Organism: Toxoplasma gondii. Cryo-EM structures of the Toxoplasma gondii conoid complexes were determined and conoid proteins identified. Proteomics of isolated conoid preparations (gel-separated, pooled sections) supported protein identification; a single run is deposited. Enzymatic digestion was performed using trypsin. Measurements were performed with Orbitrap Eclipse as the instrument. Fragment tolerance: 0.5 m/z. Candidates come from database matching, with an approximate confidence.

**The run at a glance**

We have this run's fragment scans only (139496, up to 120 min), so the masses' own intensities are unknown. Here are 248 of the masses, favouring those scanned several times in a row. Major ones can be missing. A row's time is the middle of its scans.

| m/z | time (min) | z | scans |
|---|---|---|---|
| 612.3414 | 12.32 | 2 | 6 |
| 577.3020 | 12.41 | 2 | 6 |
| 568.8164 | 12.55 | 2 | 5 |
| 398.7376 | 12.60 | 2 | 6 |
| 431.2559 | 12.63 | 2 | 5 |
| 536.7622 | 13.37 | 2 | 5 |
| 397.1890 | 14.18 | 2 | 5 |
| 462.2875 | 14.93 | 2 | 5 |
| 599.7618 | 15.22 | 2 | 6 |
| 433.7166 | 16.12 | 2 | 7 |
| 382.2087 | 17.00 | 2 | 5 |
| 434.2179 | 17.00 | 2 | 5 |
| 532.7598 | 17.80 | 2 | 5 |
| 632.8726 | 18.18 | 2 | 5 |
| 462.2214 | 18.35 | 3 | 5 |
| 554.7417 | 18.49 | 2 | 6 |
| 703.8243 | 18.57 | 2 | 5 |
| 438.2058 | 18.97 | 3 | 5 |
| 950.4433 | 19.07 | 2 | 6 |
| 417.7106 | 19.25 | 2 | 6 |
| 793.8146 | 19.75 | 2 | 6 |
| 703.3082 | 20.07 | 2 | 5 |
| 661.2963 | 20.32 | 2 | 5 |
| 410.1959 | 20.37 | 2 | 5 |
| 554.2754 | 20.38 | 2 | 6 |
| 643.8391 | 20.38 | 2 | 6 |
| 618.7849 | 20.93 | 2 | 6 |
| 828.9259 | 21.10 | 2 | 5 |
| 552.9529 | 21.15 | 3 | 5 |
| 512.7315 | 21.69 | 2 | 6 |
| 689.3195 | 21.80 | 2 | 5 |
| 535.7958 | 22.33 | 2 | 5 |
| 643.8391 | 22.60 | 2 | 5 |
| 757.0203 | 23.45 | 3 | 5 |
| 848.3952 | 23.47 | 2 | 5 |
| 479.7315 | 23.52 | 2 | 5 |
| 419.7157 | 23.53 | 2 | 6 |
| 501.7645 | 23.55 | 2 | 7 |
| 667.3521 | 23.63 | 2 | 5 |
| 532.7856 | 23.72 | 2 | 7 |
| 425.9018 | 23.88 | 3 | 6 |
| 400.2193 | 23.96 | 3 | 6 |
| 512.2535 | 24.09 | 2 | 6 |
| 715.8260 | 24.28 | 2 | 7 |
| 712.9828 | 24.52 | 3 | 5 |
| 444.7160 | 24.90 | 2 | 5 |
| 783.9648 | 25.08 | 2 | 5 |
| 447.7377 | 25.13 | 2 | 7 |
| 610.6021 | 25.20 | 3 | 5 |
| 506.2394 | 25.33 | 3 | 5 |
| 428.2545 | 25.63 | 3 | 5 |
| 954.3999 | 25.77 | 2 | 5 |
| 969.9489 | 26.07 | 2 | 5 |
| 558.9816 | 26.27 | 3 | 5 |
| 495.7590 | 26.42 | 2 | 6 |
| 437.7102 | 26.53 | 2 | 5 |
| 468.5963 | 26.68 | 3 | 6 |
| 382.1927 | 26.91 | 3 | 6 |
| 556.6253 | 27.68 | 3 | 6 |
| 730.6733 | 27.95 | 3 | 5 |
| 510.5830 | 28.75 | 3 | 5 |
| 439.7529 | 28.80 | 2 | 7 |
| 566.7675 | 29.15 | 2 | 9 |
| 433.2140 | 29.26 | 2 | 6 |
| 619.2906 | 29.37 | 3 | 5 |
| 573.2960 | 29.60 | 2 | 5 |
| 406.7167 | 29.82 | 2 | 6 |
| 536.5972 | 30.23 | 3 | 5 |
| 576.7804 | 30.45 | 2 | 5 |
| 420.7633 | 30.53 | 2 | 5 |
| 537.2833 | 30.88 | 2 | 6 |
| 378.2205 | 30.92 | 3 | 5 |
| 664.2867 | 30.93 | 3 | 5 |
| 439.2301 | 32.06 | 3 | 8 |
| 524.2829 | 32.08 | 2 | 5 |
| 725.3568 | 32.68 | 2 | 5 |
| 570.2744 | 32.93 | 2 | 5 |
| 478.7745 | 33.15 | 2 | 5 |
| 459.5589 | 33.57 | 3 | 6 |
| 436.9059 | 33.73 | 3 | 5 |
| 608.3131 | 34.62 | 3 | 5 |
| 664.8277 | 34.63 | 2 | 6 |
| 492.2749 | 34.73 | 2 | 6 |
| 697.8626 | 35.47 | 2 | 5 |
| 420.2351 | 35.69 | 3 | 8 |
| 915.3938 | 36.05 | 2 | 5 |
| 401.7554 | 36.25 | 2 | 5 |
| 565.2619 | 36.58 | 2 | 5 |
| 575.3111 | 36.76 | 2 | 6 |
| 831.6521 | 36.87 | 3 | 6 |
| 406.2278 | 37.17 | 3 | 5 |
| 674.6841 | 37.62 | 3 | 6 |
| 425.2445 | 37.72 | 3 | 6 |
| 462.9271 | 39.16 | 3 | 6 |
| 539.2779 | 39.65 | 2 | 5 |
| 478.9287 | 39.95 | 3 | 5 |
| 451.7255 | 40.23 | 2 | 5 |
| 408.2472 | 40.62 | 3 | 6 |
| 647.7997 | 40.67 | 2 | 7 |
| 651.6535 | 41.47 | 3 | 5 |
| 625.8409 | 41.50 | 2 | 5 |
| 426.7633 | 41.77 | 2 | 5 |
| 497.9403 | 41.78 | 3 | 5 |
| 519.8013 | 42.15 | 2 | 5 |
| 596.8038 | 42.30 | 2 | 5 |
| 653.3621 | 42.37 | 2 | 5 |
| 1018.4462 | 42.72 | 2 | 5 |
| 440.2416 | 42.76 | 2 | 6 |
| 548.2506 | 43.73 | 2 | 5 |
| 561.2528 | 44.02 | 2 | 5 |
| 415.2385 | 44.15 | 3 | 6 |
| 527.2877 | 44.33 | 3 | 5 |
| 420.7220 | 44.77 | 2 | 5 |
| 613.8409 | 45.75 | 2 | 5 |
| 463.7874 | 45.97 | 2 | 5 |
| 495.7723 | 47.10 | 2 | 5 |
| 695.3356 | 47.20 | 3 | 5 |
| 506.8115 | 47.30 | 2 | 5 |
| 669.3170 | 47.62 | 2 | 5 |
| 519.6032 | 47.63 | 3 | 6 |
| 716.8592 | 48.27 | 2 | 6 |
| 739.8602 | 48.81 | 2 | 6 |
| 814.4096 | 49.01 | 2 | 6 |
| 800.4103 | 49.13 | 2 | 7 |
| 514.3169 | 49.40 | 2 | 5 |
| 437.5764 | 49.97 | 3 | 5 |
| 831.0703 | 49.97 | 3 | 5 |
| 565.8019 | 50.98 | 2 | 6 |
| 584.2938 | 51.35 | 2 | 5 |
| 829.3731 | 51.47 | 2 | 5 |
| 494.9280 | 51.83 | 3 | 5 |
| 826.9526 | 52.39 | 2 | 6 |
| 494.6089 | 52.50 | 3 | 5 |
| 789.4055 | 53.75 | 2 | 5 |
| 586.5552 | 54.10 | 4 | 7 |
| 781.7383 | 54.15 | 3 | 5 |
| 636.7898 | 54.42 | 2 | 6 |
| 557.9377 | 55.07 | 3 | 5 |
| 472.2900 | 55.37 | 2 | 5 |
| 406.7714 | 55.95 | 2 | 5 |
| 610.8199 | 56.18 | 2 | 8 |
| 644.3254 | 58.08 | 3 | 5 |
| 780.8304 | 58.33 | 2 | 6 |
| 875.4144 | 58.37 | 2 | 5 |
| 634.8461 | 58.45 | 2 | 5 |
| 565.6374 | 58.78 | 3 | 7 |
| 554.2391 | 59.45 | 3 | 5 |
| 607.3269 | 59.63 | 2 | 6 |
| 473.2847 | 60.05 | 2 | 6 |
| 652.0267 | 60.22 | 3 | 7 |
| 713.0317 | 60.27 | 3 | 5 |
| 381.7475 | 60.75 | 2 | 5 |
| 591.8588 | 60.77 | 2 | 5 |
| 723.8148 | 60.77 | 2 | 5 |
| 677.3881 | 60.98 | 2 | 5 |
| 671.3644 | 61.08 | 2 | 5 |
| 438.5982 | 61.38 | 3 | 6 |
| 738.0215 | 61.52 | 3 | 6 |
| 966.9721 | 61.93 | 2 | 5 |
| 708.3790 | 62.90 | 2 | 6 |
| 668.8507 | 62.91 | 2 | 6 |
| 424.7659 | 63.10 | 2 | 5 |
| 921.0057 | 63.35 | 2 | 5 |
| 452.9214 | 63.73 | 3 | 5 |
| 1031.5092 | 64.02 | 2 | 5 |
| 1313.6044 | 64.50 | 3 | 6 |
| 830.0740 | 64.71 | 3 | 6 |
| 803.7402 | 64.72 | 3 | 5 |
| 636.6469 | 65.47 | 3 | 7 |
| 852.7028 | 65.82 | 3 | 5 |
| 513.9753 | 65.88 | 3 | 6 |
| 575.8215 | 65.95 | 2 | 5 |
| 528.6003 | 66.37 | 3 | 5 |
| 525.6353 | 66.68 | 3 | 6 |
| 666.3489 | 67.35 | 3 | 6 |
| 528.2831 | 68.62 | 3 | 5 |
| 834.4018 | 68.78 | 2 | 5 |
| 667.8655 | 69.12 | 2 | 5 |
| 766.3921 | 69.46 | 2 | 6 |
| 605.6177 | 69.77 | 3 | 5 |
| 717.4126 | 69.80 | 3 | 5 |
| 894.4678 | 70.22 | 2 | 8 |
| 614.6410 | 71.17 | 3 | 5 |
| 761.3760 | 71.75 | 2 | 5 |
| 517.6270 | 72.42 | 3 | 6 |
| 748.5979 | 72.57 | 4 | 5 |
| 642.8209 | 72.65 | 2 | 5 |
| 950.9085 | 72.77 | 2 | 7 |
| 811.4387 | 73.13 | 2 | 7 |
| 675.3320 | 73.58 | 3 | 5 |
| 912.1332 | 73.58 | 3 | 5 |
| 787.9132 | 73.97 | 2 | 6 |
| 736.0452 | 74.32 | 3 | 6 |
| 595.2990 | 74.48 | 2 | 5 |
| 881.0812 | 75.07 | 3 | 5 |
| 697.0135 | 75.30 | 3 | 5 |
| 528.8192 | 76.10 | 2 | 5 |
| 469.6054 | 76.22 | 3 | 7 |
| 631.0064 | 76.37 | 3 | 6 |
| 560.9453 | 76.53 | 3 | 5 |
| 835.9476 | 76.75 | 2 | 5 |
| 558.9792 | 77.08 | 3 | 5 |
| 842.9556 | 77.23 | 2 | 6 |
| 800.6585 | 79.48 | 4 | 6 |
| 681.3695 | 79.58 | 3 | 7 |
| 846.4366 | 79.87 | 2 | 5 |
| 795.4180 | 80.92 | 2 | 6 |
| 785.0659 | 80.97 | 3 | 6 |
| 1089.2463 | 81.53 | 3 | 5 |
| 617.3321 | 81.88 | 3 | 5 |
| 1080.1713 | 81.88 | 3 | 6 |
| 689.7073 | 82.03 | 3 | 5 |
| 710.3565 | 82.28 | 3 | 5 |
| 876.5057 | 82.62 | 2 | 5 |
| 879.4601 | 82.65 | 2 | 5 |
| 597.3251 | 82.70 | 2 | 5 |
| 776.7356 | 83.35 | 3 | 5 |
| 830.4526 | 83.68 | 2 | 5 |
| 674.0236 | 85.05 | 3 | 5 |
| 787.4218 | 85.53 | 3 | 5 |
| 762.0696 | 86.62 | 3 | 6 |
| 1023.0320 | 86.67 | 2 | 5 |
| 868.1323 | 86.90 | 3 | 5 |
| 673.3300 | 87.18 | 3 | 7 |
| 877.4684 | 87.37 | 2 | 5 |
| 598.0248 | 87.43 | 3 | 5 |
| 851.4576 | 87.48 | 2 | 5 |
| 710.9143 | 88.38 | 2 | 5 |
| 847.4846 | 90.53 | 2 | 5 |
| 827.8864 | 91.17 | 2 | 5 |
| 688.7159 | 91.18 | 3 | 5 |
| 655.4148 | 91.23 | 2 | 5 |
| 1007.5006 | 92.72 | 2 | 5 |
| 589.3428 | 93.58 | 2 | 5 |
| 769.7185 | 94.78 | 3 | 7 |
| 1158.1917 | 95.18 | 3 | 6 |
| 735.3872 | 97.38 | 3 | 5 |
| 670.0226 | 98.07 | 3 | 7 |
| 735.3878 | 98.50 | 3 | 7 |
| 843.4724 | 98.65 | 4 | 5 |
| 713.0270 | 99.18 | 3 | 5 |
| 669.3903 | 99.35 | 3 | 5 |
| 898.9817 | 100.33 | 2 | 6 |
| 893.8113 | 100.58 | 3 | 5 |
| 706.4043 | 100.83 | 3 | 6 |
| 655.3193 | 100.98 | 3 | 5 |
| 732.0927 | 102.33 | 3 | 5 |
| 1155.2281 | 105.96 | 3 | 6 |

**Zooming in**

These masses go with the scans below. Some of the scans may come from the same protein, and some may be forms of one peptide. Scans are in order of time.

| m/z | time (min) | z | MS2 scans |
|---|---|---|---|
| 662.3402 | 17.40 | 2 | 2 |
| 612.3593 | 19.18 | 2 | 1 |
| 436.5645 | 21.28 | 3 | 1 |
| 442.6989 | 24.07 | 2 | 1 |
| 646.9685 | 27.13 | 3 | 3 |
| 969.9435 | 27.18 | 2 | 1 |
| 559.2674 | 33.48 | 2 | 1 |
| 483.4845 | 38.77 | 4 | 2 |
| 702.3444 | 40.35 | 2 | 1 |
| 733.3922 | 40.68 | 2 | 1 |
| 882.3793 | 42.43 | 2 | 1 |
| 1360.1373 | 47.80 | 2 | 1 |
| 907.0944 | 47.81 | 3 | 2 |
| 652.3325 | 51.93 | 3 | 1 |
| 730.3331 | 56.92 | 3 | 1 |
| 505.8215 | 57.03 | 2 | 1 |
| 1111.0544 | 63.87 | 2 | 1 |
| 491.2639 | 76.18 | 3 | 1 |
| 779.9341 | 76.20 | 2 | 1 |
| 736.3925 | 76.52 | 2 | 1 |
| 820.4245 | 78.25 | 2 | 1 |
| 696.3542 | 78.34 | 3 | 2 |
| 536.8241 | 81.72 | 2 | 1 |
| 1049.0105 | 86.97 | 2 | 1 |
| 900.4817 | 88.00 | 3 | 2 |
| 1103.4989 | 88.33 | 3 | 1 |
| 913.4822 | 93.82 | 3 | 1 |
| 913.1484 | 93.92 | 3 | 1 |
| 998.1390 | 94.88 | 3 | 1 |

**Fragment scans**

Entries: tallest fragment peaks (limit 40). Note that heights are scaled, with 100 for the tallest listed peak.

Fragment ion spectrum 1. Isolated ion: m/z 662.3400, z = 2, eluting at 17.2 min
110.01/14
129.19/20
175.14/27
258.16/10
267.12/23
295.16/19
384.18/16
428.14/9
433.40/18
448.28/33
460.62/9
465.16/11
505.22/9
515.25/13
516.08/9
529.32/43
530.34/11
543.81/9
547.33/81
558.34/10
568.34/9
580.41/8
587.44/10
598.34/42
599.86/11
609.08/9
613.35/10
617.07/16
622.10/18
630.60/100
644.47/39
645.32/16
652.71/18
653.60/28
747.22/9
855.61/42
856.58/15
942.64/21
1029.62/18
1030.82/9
Putative peptide: M[Oxidation]FSSPTKPASVR
Estimated confidence: 0.90
Other candidates: none found
Protein: Transmembrane protein (TGME49_221180, S8FDY9)
Labelled peaks: 529.32 y5, 855.61 y8, 653.60 parent-H2O^2, 175.14 y1, 267.12 a2, 942.64 y9, 295.16 b2, 1029.62 y10, 856.58 y8 M+1, 515.25 y10^2, 530.34 y5 M+1, 1030.82 y10 M+1

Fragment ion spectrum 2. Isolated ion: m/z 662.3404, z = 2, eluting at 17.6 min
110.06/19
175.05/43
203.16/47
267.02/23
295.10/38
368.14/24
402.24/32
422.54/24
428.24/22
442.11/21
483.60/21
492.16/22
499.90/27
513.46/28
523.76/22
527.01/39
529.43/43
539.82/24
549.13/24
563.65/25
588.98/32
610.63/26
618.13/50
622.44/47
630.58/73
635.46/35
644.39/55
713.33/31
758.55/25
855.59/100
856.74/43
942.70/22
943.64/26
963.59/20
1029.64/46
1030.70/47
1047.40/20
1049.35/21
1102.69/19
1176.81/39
The same precursor as scan 1 and at about the same time. The peaks in common include scan 1's b2, y1, y5, y8, y9 and y10.
Putative peptide: M[Oxidation]FSSPTKPASVR
Estimated confidence: 0.99
Other candidates: none found
Protein: Transmembrane protein (TGME49_221180, S8FDY9)
Labelled peaks: 855.59 y8, 1029.64 y10, 175.05 y1, 529.43 y5, 856.74 y8 M+1, 1176.81 y11, 295.10 b2, 588.98 y11^2, 758.55 y7, 942.70 y9, 428.24 y8^2, 963.59 b9

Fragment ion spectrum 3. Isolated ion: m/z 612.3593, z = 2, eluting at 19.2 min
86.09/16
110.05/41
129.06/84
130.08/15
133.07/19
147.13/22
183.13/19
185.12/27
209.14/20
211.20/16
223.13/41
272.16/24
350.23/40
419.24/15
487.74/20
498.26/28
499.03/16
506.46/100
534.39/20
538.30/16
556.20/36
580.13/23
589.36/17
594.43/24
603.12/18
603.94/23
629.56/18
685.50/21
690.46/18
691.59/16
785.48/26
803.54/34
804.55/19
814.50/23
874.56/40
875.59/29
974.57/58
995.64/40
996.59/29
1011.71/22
Putative peptide: IVHALTGSAAGVK
Estimated confidence: 0.99
Other candidates: none found
Protein: Transmembrane protein (TGME49_278960, A0A125YMC3)
Labelled peaks: 506.46 y11^2, 129.06 y1-H2O, 110.05 imm H, 874.56 y10, 350.23 b3, 556.20 y12^2, 803.54 y9, 875.59 y10 M+1, 185.12 a2, 785.48 y9-H2O, 147.13 y1, 1011.71 y11, 534.39 b5, 804.55 y9 M+1, 690.46 y8, 589.36 y7

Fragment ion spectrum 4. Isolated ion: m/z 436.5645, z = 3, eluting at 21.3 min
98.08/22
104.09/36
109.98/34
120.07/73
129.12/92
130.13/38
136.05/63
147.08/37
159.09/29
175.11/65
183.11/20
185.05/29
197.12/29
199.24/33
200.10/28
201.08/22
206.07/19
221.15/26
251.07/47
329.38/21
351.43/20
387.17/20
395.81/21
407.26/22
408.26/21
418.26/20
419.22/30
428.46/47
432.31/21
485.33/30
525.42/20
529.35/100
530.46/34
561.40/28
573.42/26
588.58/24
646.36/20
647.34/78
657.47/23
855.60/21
Against scan 1, this peptide measures about 15.99 Da lighter. The peaks in common include that scan's y1, y5 and y8.
Putative peptide: MFSSPTKPASVR
Estimated confidence: 0.99
Other candidates: none found
Protein: Transmembrane protein (TGME49_221180, S8FDY9)
Labelled peaks: 529.35 y5, 120.07 imm F, 175.11 y1, 428.46 y8^2, 251.07 a2, 104.09 imm M, 530.46 y5 M+1, 657.47 y6, 329.38 y6^2, 855.60 y8, 432.31 y4

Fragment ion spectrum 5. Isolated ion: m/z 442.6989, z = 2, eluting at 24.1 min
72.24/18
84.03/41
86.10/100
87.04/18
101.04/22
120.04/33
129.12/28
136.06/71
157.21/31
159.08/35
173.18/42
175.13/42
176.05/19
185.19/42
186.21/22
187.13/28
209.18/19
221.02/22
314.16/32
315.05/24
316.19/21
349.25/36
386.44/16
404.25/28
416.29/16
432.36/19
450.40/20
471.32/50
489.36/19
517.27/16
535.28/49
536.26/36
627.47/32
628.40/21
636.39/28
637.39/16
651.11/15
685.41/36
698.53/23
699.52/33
Putative peptide: DAYWSSR
Estimated confidence: 0.95
Other candidates: none found
Protein: Transmembrane protein (TGME49_221180, S8FDY9)
Labelled peaks: 136.06 imm Y, 535.28 y4, 175.13 y1, 349.25 y3, 157.21 y1-H2O, 187.13 b2, 517.27 y4-H2O

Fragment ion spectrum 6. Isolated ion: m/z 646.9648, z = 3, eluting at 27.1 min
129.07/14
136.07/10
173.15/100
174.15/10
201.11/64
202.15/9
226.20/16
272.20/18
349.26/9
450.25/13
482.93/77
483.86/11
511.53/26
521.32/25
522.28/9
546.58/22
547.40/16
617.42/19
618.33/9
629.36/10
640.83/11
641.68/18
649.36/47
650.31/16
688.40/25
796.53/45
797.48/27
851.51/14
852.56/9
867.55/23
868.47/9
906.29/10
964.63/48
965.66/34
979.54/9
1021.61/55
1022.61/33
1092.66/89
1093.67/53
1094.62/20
Putative peptide: EAAEAAGSTTAQYAAEQNR
Estimated confidence: 0.90
Other candidates: none found
Protein: pyruvate kinase (PYKII, A0A125YUJ7)
Labelled peaks: 173.15 a2, 201.11 b2, 688.40 y6, 617.42 y5, 272.20 b3, 851.51 y7, 136.07 imm Y, 979.54 y8, 852.56 y7 M+1, 618.33 y5 M+1

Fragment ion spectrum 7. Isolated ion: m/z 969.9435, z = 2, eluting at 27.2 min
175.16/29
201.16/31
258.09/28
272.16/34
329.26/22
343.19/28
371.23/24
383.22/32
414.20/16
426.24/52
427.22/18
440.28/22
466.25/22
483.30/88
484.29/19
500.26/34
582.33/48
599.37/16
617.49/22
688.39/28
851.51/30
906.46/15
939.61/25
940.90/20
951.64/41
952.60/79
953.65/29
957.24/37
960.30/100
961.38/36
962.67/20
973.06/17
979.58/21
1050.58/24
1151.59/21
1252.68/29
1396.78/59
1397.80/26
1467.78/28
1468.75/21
The same neutral mass as scan 6, at another charge and at about the same time. Recurring here: that scan's b2, b3, y5, y6, y7 and y8.
Putative peptide: EAAEAAGSTTAQYAAEQNR
Estimated confidence: 0.99
Other candidates: none found
Protein: pyruvate kinase (PYKII, A0A125YUJ7)
Labelled peaks: 1396.78 y13, 582.33 b7-H2O, 272.16 b3, 383.22 b4-H2O, 201.16 b2, 851.51 y7, 1252.68 y11, 175.16 y1, 1467.78 y14, 688.39 y6, 1397.80 y13 M+1, 1050.58 y9, 617.49 y5, 1468.75 y14 M+1, 1151.59 y10, 979.58 y8, 599.37 y5-H2O

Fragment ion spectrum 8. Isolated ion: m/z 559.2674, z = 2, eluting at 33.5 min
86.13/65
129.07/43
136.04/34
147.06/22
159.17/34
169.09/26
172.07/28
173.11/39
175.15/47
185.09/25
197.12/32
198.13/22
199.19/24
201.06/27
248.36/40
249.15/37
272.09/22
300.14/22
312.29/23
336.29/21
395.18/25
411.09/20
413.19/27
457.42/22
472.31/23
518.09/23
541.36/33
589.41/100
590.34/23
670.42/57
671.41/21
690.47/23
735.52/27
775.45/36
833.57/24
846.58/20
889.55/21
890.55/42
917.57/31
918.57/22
Putative peptide: EAAAWAVEDR
Estimated confidence: 0.99
Other candidates: none found
Protein: Transmembrane protein (TGME49_278960, A0A125YMC3)
Labelled peaks: 589.41 y5, 175.15 y1, 173.11 a2, 775.45 y6, 159.17 imm W, 917.57 y8, 201.06 b2, 518.09 y4, 590.34 y5 M+1, 272.09 b3, 918.57 y8 M+1, 846.58 y7

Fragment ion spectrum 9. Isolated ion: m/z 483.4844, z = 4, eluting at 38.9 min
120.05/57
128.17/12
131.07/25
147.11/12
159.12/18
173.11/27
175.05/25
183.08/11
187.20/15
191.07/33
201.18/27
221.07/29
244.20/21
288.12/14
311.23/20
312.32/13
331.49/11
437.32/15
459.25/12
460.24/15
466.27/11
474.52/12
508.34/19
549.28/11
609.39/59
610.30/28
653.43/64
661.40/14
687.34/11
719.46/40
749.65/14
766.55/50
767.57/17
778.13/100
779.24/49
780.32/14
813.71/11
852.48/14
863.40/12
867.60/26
Putative peptide: AFSAGGGRPPGLSDSDFHR
Estimated confidence: 0.99
Other candidates: none found
Protein: Transmembrane protein (TGME49_278960, A0A125YMC3)
Labelled peaks: 778.13 y15^2, 120.05 imm F, 191.07 a2, 201.18 b2-H2O, 175.05 y1, 508.34 y9-H2O^2, 749.65 y14^2, 661.40 y5, 288.12 b3-H2O or y4^2, 863.40 y7, 459.25 y3, 687.34 b8-NH3, 813.71 y16^2

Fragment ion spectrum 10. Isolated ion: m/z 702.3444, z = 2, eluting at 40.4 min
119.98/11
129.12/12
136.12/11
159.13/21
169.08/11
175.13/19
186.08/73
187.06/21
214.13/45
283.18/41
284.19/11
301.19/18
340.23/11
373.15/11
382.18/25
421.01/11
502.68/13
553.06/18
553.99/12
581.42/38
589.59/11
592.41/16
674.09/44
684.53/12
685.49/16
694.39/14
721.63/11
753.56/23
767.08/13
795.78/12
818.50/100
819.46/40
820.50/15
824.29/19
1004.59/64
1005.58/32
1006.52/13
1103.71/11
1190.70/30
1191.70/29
Putative peptide: NVSVWPEQSTEK
Estimated confidence: 0.99
Other candidates: none found
Protein: Transmembrane protein (TGME49_278960, A0A125YMC3)
Labelled peaks: 818.50 y7, 186.08 a2, 1004.59 y8, 214.13 b2, 283.18 b3-H2O, 819.46 y7 M+1, 1005.58 y8 M+1, 1190.70 y10, 1191.70 y10 M+1, 382.18 b4-H2O, 159.13 imm W, 301.19 b3, 592.41 y5, 129.12 y1-H2O, 1103.71 y9, 721.63 y6

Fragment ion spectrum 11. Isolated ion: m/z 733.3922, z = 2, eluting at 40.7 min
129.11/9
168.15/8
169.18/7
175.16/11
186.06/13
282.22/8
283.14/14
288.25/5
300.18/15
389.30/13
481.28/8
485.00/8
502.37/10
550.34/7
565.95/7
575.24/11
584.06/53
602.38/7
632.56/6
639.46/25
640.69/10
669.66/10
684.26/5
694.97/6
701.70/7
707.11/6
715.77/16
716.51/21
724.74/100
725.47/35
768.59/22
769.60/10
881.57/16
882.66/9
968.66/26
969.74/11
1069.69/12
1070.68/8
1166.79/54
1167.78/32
Putative peptide: QGNPTSLEHLTIR
Estimated confidence: 0.99
Other candidates: none found
Protein: Small nuclear ribonucleoprotein Sm D1 (TGME49_267350, A0A125YGA1)
Labelled peaks: 724.74 parent-H2O^2, 1166.79 y10, 584.06 y10^2, 1167.78 y10 M+1, 968.66 y8, 639.46 y5, 768.59 y6, 881.57 y7, 300.18 b3, 283.14 b3-NH3, 389.30 y3, 186.06 b2, 1069.69 y9, 969.74 y8 M+1, 175.16 y1, 502.37 y4, 769.60 y6 M+1, 669.66 y12^2, 882.66 y7 M+1, 282.22 b3-H2O, 481.28 b5-NH3, 485.00 y8^2, 1070.68 y9 M+1, 168.15 b2-H2O, 288.25 y2

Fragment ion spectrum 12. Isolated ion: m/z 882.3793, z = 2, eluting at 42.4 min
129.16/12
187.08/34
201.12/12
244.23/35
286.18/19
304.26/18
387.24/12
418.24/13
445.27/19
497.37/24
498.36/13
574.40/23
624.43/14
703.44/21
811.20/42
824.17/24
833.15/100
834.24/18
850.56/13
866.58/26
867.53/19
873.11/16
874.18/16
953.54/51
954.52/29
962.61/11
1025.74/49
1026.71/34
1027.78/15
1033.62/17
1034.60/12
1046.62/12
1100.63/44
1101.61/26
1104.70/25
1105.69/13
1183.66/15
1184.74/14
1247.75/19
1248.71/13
Putative peptide: unassigned

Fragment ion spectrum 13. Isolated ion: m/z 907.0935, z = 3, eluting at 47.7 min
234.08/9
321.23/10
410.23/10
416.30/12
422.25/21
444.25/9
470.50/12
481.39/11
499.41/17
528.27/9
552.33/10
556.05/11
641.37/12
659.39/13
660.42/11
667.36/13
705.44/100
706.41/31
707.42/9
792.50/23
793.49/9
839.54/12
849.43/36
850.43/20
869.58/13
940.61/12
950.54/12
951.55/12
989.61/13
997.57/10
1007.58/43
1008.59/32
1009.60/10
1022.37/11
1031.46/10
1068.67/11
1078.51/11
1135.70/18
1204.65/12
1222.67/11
Putative peptide: LSSGVSGAPLAGAAADGDSGAGTGSPGETSSK
Estimated confidence: 0.99
Other candidates: none found
Protein: Transmembrane protein (TGME49_221180, S8FDY9)
Labelled peaks: 705.44 y7, 1007.58 y11, 849.43 y9, 1008.59 y11 M+1, 706.41 y7 M+1, 792.50 y8, 422.25 y4, 850.43 y9 M+1, 1135.70 y13, 989.61 y11-H2O, 869.58 b10, 659.39 b8, 950.54 y10, 416.30 a5, 940.61 b11, 1204.65 y14-H2O, 641.37 b8-H2O, 1078.51 y12, 1068.67 b13, 1222.67 y14, 321.23 y3, 997.57 b12, 1031.46 y24^2, 444.25 b5, 793.49 y8 M+1

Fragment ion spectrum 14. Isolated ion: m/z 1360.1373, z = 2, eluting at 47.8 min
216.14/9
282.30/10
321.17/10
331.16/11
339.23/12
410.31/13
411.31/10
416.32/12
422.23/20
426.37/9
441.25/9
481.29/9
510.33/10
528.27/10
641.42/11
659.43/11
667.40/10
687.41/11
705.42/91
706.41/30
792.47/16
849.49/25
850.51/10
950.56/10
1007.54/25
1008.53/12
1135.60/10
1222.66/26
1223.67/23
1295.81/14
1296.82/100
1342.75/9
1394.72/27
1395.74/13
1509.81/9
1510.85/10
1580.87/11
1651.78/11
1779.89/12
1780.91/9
Same neutral mass as scan 13, at another charge and at about the same time. The peaks in common include that scan's y4, y7, y8, y9, y10, y11, y13 and y14.
Putative peptide: LSSGVSGAPLAGAAADGDSGAGTGSPGETSSK
Estimated confidence: 0.90
Other candidates: none found
Protein: Transmembrane protein (TGME49_221180, S8FDY9)
Labelled peaks: 705.42 y7, 706.41 y7 M+1, 1394.72 y16, 1222.66 y14, 849.49 y9, 1007.54 y11, 1223.67 y14 M+1, 422.23 y4, 792.47 y8, 1395.74 y16 M+1, 1008.53 y11 M+1, 1779.89 y21, 416.32 a5, 659.43 b8, 641.42 b8-H2O, 1651.78 y19, 1580.87 y18, 687.41 y7-H2O, 1135.60 y13, 321.17 y3, 850.51 y9 M+1, 1510.85 y17 M+1, 950.56 y10, 216.14 y2-H2O, 426.37 b5-H2O, 1780.91 y21 M+1, 1509.81 y17

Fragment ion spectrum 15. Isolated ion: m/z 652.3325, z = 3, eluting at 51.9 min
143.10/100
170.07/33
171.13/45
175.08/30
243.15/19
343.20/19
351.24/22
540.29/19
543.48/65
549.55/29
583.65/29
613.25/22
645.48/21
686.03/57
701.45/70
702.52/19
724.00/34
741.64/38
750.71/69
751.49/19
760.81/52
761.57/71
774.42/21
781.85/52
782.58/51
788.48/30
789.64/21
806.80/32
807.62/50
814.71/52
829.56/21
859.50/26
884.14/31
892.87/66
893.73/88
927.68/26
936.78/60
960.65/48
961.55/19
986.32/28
Putative peptide: GLGDIESVSHTASPGSSVVR
Estimated confidence: 0.99
Other candidates: none found
Protein: pyruvate kinase (PYKII, A0A125YUJ7)
Labelled peaks: 143.10 a2, 701.45 y7, 750.71 y15^2, 892.87 y18^2, 686.03 y14^2, 960.65 y10, 171.13 b2, 806.80 y16^2, 175.08 y1, 788.48 y8, 549.55 y11^2, 859.50 y9, 351.24 y7^2, 961.55 y10 M+1, 343.20 b4, 702.52 y7 M+1

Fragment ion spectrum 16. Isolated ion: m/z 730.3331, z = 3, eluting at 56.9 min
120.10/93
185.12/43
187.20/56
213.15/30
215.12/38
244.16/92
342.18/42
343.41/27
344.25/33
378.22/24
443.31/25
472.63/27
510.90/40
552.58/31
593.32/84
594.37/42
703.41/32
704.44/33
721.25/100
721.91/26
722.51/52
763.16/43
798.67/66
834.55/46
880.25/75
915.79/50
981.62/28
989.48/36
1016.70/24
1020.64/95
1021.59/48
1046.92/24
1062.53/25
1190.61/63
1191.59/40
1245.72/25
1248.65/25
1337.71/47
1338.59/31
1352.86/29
Putative peptide: no peptide assigned

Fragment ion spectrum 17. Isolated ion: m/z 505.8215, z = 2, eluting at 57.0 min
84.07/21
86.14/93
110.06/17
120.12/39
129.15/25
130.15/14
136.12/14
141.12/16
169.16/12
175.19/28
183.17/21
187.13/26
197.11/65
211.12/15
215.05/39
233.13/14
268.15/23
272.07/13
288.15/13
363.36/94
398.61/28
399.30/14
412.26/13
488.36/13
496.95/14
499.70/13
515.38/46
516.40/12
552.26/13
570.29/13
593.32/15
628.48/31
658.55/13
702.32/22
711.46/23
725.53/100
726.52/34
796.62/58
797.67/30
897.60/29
Putative peptide: LTAPIQVLR
Estimated confidence: 0.99
Other candidates: none found
Protein: Uncharacterized protein (TGME49_235160, S8G550)
Labelled peaks: 725.53 y6, 363.36 y6^2, 197.11 b2-H2O, 796.62 y7, 515.38 y4, 215.05 b2, 726.52 y6 M+1, 628.48 y5, 797.67 y7 M+1, 897.60 y8, 175.19 y1, 187.13 a2, 268.15 b3-H2O, 496.95 parent-H2O^2, 288.15 y2, 516.40 y4 M+1

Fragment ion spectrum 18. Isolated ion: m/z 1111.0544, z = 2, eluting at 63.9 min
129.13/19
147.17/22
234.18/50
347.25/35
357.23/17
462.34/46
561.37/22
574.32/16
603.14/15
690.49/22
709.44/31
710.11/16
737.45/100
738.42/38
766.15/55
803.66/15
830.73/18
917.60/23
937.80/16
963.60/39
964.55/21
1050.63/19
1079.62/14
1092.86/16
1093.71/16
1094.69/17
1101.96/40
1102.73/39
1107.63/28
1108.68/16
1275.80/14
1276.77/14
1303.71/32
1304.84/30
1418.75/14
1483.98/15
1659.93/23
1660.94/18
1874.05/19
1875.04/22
Putative peptide: RVTC[Carbamidomethyl]GYPESGPVNLEVDLSK via the M+1 peak
Estimated confidence: 0.99
Other candidates: none found
Protein: Surface antigen (SAG3, Q9BJ38)
Labelled peaks: 737.45 b6, 766.15 b14^2, 234.18 y2, 462.34 y4, 1101.96 parent-H2O^2, 963.60 b8, 738.42 b6 M+1, 347.25 y3, 1303.71 b12, 709.44 a6 or b13^2, 1304.84 b12 M+1, 1107.63 b10, 1659.93 b15, 917.60 y8, 561.37 y5, 1875.04 b17 M+1, 690.49 y6, 147.17 y1, 964.55 b8 M+1, 1874.05 b17, 1050.63 b9, 129.13 a1 or y1-H2O, 830.73 b15^2, 1660.94 b15 M+1, 357.23 b3, 937.80 b17^2, 1108.68 b10 M+1, 574.32 b5, 603.14 b11^2, 803.66 y7, 1483.98 y14, 1275.80 a12, 1079.62 a10

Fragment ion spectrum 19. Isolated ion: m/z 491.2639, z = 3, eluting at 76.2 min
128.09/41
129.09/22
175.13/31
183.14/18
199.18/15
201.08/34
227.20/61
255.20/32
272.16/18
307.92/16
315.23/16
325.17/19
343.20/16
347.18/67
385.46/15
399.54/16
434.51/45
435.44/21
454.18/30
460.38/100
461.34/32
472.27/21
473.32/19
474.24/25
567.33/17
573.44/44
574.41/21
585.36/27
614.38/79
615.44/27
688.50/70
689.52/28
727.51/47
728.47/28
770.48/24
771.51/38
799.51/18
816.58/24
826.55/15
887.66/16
Putative peptide: EAAAELAQDLITAR
Estimated confidence: 0.99
Other candidates: none found
Protein: Dolichol-phosphate mannosyltransferase subunit 3 (TGME49_262930, A0A125YQ49)
Labelled peaks: 460.38 y4, 688.50 y6, 347.18 y3, 573.44 y5, 201.08 b2, 461.34 y4 M+1, 175.13 y1, 689.52 y6 M+1, 585.36 b6, 816.58 y7, 574.41 y5 M+1, 472.27 b5, 325.17 b4-H2O, 183.14 b2-H2O, 272.16 b3, 799.51 y7-NH3, 567.33 b6-H2O, 343.20 b4, 315.23 a4, 887.66 y8

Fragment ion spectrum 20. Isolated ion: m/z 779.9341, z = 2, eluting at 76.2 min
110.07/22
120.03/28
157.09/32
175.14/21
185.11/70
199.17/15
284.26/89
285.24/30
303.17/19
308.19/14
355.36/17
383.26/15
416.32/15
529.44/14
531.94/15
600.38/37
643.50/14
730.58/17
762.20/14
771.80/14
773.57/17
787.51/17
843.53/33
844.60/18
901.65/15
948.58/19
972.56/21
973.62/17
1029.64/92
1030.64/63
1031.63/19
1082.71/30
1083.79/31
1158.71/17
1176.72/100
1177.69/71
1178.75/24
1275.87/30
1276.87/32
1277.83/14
Putative peptide: AIVVFGENEALLQR
Estimated confidence: 0.99
Other candidates: none found
Protein: pyruvate kinase (PYKII, A0A125YUJ7)
Labelled peaks: 1176.72 y10, 1029.64 y9, 284.26 b3, 1177.69 y10 M+1, 185.11 b2, 600.38 y5, 843.53 y7, 157.09 a2 or y1-H2O, 1275.87 y11, 120.03 imm F, 972.56 y8, 175.14 y1, 303.17 y2, 844.60 y7 M+1, 973.62 y8 M+1, 355.36 a4, 1158.71 y10-H2O, 416.32 y3, 383.26 b4, 529.44 y4, 771.80 parent-NH3^2

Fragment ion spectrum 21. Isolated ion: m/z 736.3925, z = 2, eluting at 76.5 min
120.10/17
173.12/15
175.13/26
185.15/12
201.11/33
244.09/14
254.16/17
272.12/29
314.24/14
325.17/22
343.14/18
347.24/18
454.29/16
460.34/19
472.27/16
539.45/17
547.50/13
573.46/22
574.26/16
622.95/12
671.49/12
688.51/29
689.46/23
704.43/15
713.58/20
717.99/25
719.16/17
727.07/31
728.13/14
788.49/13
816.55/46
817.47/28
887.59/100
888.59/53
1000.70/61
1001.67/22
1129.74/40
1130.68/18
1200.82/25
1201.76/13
Same neutral mass as scan 19, at another charge and at about the same time. Shared peaks include scan 19's b5, y1, y3, y4, y5, y6, y7 and y8.
Putative peptide: EAAAELAQDLITAR
Estimated confidence: 0.99
Other candidates: none found
Protein: Dolichol-phosphate mannosyltransferase subunit 3 (TGME49_262930, A0A125YQ49)
Labelled peaks: 887.59 y8, 1000.70 y9, 888.59 y8 M+1, 816.55 y7, 1129.74 y10, 201.11 b2, 727.07 parent-H2O^2, 272.12 b3, 688.51 y6, 817.47 y7 M+1, 175.13 y1, 1200.82 y11, 573.46 y5, 1001.67 y9 M+1, 325.17 b4-H2O, 460.34 y4, 347.24 y3, 343.14 b4, 1130.68 y10 M+1, 254.16 b3-H2O, 454.29 b5-H2O, 472.27 b5, 173.12 a2, 244.09 a3, 1201.76 y11 M+1, 671.49 y6-NH3

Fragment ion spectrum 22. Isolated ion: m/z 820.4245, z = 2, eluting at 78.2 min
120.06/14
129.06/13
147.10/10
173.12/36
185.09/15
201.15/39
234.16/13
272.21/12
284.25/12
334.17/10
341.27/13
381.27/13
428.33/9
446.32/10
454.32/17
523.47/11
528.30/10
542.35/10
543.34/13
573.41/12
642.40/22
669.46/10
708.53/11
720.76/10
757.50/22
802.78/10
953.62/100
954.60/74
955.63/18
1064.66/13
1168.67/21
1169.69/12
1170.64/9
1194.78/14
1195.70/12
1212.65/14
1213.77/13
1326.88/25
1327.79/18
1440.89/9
Putative peptide: SLLGTSQPVDNFFSK
Estimated confidence: 0.99
Other candidates: none found
Protein: Transmembrane protein (TGME49_278960, A0A125YMC3)
Labelled peaks: 953.62 y8, 954.60 y8 M+1, 201.15 b2, 173.12 a2, 1326.88 y12, 642.40 y5, 757.50 y6, 1168.67 y10, 1327.79 y12 M+1, 454.32 b5-H2O, 120.06 imm F, 381.27 y3, 1064.66 y9-NH3, 129.06 y1-H2O, 234.16 y2, 1169.69 y10 M+1, 528.30 y4, 720.76 y13^2, 147.10 y1, 669.46 b7-H2O

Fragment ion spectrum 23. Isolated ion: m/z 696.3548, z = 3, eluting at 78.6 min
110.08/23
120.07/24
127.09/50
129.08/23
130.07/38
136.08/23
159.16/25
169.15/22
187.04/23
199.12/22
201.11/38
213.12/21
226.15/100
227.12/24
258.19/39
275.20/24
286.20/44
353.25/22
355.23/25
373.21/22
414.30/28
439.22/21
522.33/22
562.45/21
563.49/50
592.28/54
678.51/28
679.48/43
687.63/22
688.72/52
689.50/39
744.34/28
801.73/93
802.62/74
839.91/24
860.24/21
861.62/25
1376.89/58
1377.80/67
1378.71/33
Putative peptide: unassigned

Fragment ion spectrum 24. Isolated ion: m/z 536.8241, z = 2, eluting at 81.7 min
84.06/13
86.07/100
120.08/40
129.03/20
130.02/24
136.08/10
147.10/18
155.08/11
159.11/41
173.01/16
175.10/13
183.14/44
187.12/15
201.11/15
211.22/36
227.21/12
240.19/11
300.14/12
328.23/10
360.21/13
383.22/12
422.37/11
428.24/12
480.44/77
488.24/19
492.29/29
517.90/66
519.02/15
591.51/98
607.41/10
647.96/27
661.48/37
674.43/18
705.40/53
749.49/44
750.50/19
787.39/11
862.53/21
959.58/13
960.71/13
Putative peptide: IPIVDLFQK
Estimated confidence: 0.99
Other candidates: none found
Protein: RING-type E3 ubiquitin transferase (TGME49_280490, A0A125YQ09)
Labelled peaks: 480.44 y8^2, 183.14 a2, 749.49 y6, 120.08 imm F, 211.22 b2, 862.53 y7, 750.50 y6 M+1, 147.10 y1, 959.58 y8, 422.37 y3

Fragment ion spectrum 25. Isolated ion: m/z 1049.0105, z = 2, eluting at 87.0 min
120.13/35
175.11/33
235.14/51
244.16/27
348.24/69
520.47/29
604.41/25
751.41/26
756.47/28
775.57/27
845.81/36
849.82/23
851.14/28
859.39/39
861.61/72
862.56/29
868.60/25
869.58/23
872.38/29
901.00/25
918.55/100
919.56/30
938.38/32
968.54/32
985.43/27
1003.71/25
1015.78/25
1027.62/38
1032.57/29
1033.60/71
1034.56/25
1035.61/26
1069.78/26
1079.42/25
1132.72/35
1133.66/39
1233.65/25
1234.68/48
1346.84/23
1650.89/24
Putative peptide: SFLVGC[Carbamidomethyl]SLTVDGPPFC[Carbamidomethyl]NVK
Estimated confidence: 0.99
Other candidates: none found
Protein: Surface antigen (SAG3, Q9BJ38)
Labelled peaks: 918.55 y8, 861.61 y7, 1033.60 y9, 348.24 b3, 235.14 b2, 120.13 imm F, 1132.72 y10, 919.56 y8 M+1, 862.56 y7 M+1, 520.47 y4, 751.41 b7, 1233.65 y11, 1034.56 y9 M+1, 1650.89 y15, 1346.84 y12

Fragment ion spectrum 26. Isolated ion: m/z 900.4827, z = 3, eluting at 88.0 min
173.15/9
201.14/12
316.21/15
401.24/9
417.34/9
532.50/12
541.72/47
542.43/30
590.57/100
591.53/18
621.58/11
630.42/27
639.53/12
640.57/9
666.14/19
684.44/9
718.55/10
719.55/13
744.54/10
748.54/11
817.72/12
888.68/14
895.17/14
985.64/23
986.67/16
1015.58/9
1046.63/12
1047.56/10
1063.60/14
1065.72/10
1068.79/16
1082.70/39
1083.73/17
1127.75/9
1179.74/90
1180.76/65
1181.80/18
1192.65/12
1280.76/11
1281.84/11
Putative peptide: LSDLTGNTNFLTAATPPPAVATLSAQK
Estimated confidence: 0.90
Other candidates: none found
Protein: Transmembrane protein (TGME49_221180, S8FDY9)
Labelled peaks: 590.57 y12^2, 1179.74 y12, 1180.76 y12 M+1, 541.72 y11^2, 1082.70 y11, 630.42 y6-NH3, 985.64 y10, 666.14 b13-H2O^2, 1083.73 y11 M+1, 986.67 y10 M+1, 1068.79 b22-H2O^2, 316.21 b3, 888.68 y9, 1063.60 b10, 201.14 b2, 532.50 b10^2, 639.53 b12^2, 1046.63 b10-NH3, 1192.65 y24^2, 1281.84 y13 M+1, 1280.76 y13, 718.55 y7, 1065.72 y11-NH3, 684.44 b7-NH3, 173.15 a2

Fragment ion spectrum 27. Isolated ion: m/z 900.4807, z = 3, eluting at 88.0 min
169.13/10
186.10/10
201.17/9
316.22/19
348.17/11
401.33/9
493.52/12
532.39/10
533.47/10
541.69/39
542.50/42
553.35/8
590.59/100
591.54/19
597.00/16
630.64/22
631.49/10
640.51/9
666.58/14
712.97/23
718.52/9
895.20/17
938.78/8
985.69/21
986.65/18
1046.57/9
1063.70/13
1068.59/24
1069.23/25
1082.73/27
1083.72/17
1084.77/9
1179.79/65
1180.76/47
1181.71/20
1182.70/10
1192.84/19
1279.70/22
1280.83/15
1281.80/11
Same precursor as scan 26 and at about the same time. Shared peaks include that scan's b10^2, y7, y10, y11, y11^2, y12, y12^2 and y24^2.
Putative peptide: LSDLTGNTNFLTAATPPPAVATLSAQK
Estimated confidence: 0.90
Other candidates: none found
Protein: Transmembrane protein (TGME49_221180, S8FDY9)
Labelled peaks: 590.59 y12^2, 1179.79 y12, 1180.76 y12 M+1, 541.69 y11^2, 1082.73 y11, 985.69 y10, 1192.84 y24^2, 316.22 b3, 1083.72 y11 M+1, 1063.70 b10, 493.52 y10^2, 532.39 b10^2, 1046.57 b10-NH3, 401.33 a4, 201.17 b2, 718.52 y7

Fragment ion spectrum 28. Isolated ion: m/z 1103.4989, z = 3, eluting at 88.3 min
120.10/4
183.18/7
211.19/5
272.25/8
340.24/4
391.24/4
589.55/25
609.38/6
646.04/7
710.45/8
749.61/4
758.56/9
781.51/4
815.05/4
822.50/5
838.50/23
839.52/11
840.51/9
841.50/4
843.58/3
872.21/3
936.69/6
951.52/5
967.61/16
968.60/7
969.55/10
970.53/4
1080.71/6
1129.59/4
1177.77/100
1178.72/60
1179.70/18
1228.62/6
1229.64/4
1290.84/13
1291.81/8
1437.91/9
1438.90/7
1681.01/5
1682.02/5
Putative peptide: EHPDM[Oxidation]TIEC[Carbamidomethyl]VDDGLGGEFLPLEGATSSYPR
Estimated confidence: 0.99
Other candidates: none found
Protein: Surface antigen (SAG3, Q9BJ38)
Labelled peaks: 1177.77 y11, 1178.72 y11 M+1, 589.55 y11^2, 838.50 y8, 967.61 y9, 1290.84 y12, 839.52 y8 M+1, 969.55 b8, 758.56 b13^2, 1437.91 y13, 710.45 y6, 272.25 y2, 646.04 y12^2, 1438.90 y13 M+1, 968.60 y9 M+1, 936.69 b17^2, 1080.71 y10, 609.38 y5, 1228.62 b10, 1681.01 y16, 1682.02 y16 M+1, 822.50 b7-H2O, 951.52 b8-H2O, 815.05 b14^2, 970.53 b8 M+1, 781.51 y7, 1229.64 b10 M+1, 1129.59 b9, 120.10 imm F, 872.21 b16^2, 843.58 b15^2

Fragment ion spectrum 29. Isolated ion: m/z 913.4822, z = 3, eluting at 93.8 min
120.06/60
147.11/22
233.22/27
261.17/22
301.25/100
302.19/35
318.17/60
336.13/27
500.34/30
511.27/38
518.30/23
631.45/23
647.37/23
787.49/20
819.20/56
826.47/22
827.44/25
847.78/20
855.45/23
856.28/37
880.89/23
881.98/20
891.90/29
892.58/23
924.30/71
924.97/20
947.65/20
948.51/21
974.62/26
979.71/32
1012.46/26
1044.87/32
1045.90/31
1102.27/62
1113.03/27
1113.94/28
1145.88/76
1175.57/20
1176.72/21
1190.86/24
Putative peptide: STFLSLLEPLPHQVYADM[Oxidation]PAPIPGK via the M+1 peak
Estimated confidence: 0.90
Other candidates: none found
Protein: Transmembrane protein (TGME49_278960, A0A125YMC3)
Labelled peaks: 301.25 y3, 924.30 y17^2, 120.06 imm F, 318.17 b3-H2O, 819.20 y15^2, 511.27 y5, 1044.87 y19^2, 1113.94 b20^2, 336.13 b3, 1012.46 y10, 518.30 b5-H2O, 147.11 y1, 826.47 y8, 947.65 b17-H2O^2, 1175.57 y11

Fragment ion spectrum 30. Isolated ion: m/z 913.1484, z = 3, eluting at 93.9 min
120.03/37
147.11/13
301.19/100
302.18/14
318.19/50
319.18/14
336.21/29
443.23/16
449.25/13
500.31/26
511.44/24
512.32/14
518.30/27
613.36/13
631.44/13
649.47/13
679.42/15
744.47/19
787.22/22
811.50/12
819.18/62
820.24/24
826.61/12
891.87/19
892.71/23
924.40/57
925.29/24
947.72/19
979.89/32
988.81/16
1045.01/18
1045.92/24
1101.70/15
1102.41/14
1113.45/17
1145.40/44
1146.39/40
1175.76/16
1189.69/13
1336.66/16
Putative peptide: STFLSLLEPLPHQVYADM[Oxidation]PAPIPGK
Estimated confidence: 0.99
Other candidates: none found
Protein: Transmembrane protein (TGME49_278960, A0A125YMC3)
Labelled peaks: 301.19 y3, 819.18 y15^2, 924.40 y17^2, 318.19 b3-H2O, 1145.40 y21^2, 120.03 imm F, 336.21 b3, 518.30 b5-H2O, 511.44 y5, 744.47 b7-H2O, 947.72 b17-H2O^2, 1045.01 y19^2, 988.81 y18^2 or b9, 1175.76 y11, 1101.70 b10 or y20^2, 679.42 y7, 631.44 b6-H2O, 147.11 y1, 449.25 b4, 649.47 b6, 826.61 y8

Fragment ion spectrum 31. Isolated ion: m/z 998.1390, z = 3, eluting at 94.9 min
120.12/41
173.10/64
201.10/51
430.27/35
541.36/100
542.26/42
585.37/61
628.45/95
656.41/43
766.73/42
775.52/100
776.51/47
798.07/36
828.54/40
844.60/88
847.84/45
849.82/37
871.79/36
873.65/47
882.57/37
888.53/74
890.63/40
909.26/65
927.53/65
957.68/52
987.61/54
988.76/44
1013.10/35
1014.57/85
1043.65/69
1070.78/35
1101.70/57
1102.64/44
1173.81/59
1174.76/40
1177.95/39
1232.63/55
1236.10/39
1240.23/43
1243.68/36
Putative peptide: AEVSDVANAVYDGADAVMLSGETAAGNAPAR
Estimated confidence: 0.60
Other candidates: anything else (confidence 0.40)
Protein: pyruvate kinase (PYKII, A0A125YUJ7), if the peptide is right
Labelled peaks: 1014.57 y11, 173.10 a2, 585.37 y6, 1101.70 y12, 957.68 y10, 201.10 b2, 1102.64 y12 M+1, 656.41 y7, 828.54 y9

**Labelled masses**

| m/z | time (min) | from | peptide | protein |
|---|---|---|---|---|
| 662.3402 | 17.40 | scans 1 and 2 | M[Oxidation]FSSPTKPASVR | Transmembrane protein (S8FDY9) |
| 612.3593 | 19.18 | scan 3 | IVHALTGSAAGVK | Transmembrane protein (A0A125YMC3) |
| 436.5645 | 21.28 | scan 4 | MFSSPTKPASVR | Transmembrane protein (S8FDY9) |
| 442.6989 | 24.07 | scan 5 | DAYWSSR | Transmembrane protein (S8FDY9) |
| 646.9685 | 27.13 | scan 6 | EAAEAAGSTTAQYAAEQNR | PYKII |
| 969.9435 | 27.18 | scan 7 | EAAEAAGSTTAQYAAEQNR | PYKII |
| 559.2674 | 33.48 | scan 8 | EAAAWAVEDR | Transmembrane protein (A0A125YMC3) |
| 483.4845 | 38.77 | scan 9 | AFSAGGGRPPGLSDSDFHR | Transmembrane protein (A0A125YMC3) |
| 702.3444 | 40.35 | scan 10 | NVSVWPEQSTEK | Transmembrane protein (A0A125YMC3) |
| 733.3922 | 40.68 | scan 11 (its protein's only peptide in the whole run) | QGNPTSLEHLTIR | Small nuclear ribonucleoprotein Sm D1 (A0A125YGA1) (rests on one peptide) |
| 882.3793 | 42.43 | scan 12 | not assigned | - |
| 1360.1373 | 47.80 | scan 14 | LSSGVSGAPLAGAAADGDSGAGTGSPGETSSK | Transmembrane protein (S8FDY9) |
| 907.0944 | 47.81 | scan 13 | LSSGVSGAPLAGAAADGDSGAGTGSPGETSSK | Transmembrane protein (S8FDY9) |
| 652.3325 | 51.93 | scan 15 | GLGDIESVSHTASPGSSVVR | PYKII |
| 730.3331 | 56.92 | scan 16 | not assigned | - |
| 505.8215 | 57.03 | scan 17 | LTAPIQVLR | Uncharacterized protein (S8G550) |
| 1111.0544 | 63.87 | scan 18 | RVTC[Carbamidomethyl]GYPESGPVNLEVDLSK via the M+1 peak | SAG3 |
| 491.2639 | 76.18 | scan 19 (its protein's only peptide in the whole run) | EAAAELAQDLITAR | Dolichol-phosphate mannosyltransferase subunit 3 (A0A125YQ49) (rests on one peptide) |
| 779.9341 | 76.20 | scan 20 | AIVVFGENEALLQR | PYKII |
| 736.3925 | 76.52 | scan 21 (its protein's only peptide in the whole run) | EAAAELAQDLITAR | Dolichol-phosphate mannosyltransferase subunit 3 (A0A125YQ49) (rests on one peptide) |
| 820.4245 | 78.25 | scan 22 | SLLGTSQPVDNFFSK | Transmembrane protein (A0A125YMC3) |
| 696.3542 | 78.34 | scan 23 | not assigned | - |
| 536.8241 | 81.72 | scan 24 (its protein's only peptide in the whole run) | IPIVDLFQK | RING-type E3 ubiquitin transferase (A0A125YQ09) (rests on one peptide) |
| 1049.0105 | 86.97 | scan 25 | SFLVGC[Carbamidomethyl]SLTVDGPPFC[Carbamidomethyl]NVK | SAG3 |
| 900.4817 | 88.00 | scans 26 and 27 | LSDLTGNTNFLTAATPPPAVATLSAQK | Transmembrane protein (S8FDY9) |
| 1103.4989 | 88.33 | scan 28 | EHPDM[Oxidation]TIEC[Carbamidomethyl]VDDGLGGEFLPLEGATSSYPR | SAG3 |
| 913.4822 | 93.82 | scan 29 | STFLSLLEPLPHQVYADM[Oxidation]PAPIPGK via the M+1 peak | Transmembrane protein (A0A125YMC3) |
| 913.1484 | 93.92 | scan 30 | STFLSLLEPLPHQVYADM[Oxidation]PAPIPGK | Transmembrane protein (A0A125YMC3) |
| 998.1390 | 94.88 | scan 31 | AEVSDVANAVYDGADAVMLSGETAAGNAPAR (uncertain) | PYKII, if the peptide is right |

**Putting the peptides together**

- Scans 1, 2, 4, 5, 13, 14, 26 and 27: 4 peptides of Transmembrane protein (TGME49_221180, S8FDY9). These scans cover residues 283-309, 434-465, 502-508 and 729-740 of its 768 residues.
- Scans 3, 8, 9, 10, 22, 29 and 30: 6 peptides of Transmembrane protein (TGME49_278960, A0A125YMC3). These scans cover residues 10-28, 160-169, 242-266, 364-391 and 522-533 of its 537 residues.
- Scans 6, 7, 15 and 20: 3 peptides of pyruvate kinase (PYKII, A0A125YUJ7). These scans cover residues 490-509, 580-598 and 861-874 of its 987 residues. Scan 31 may belong here too.
- Scans 18, 25 and 28: 3 peptides of Surface antigen (SAG3, Q9BJ38). These scans cover residues 89-118, 209-228 and 305-323 of its 385 residues.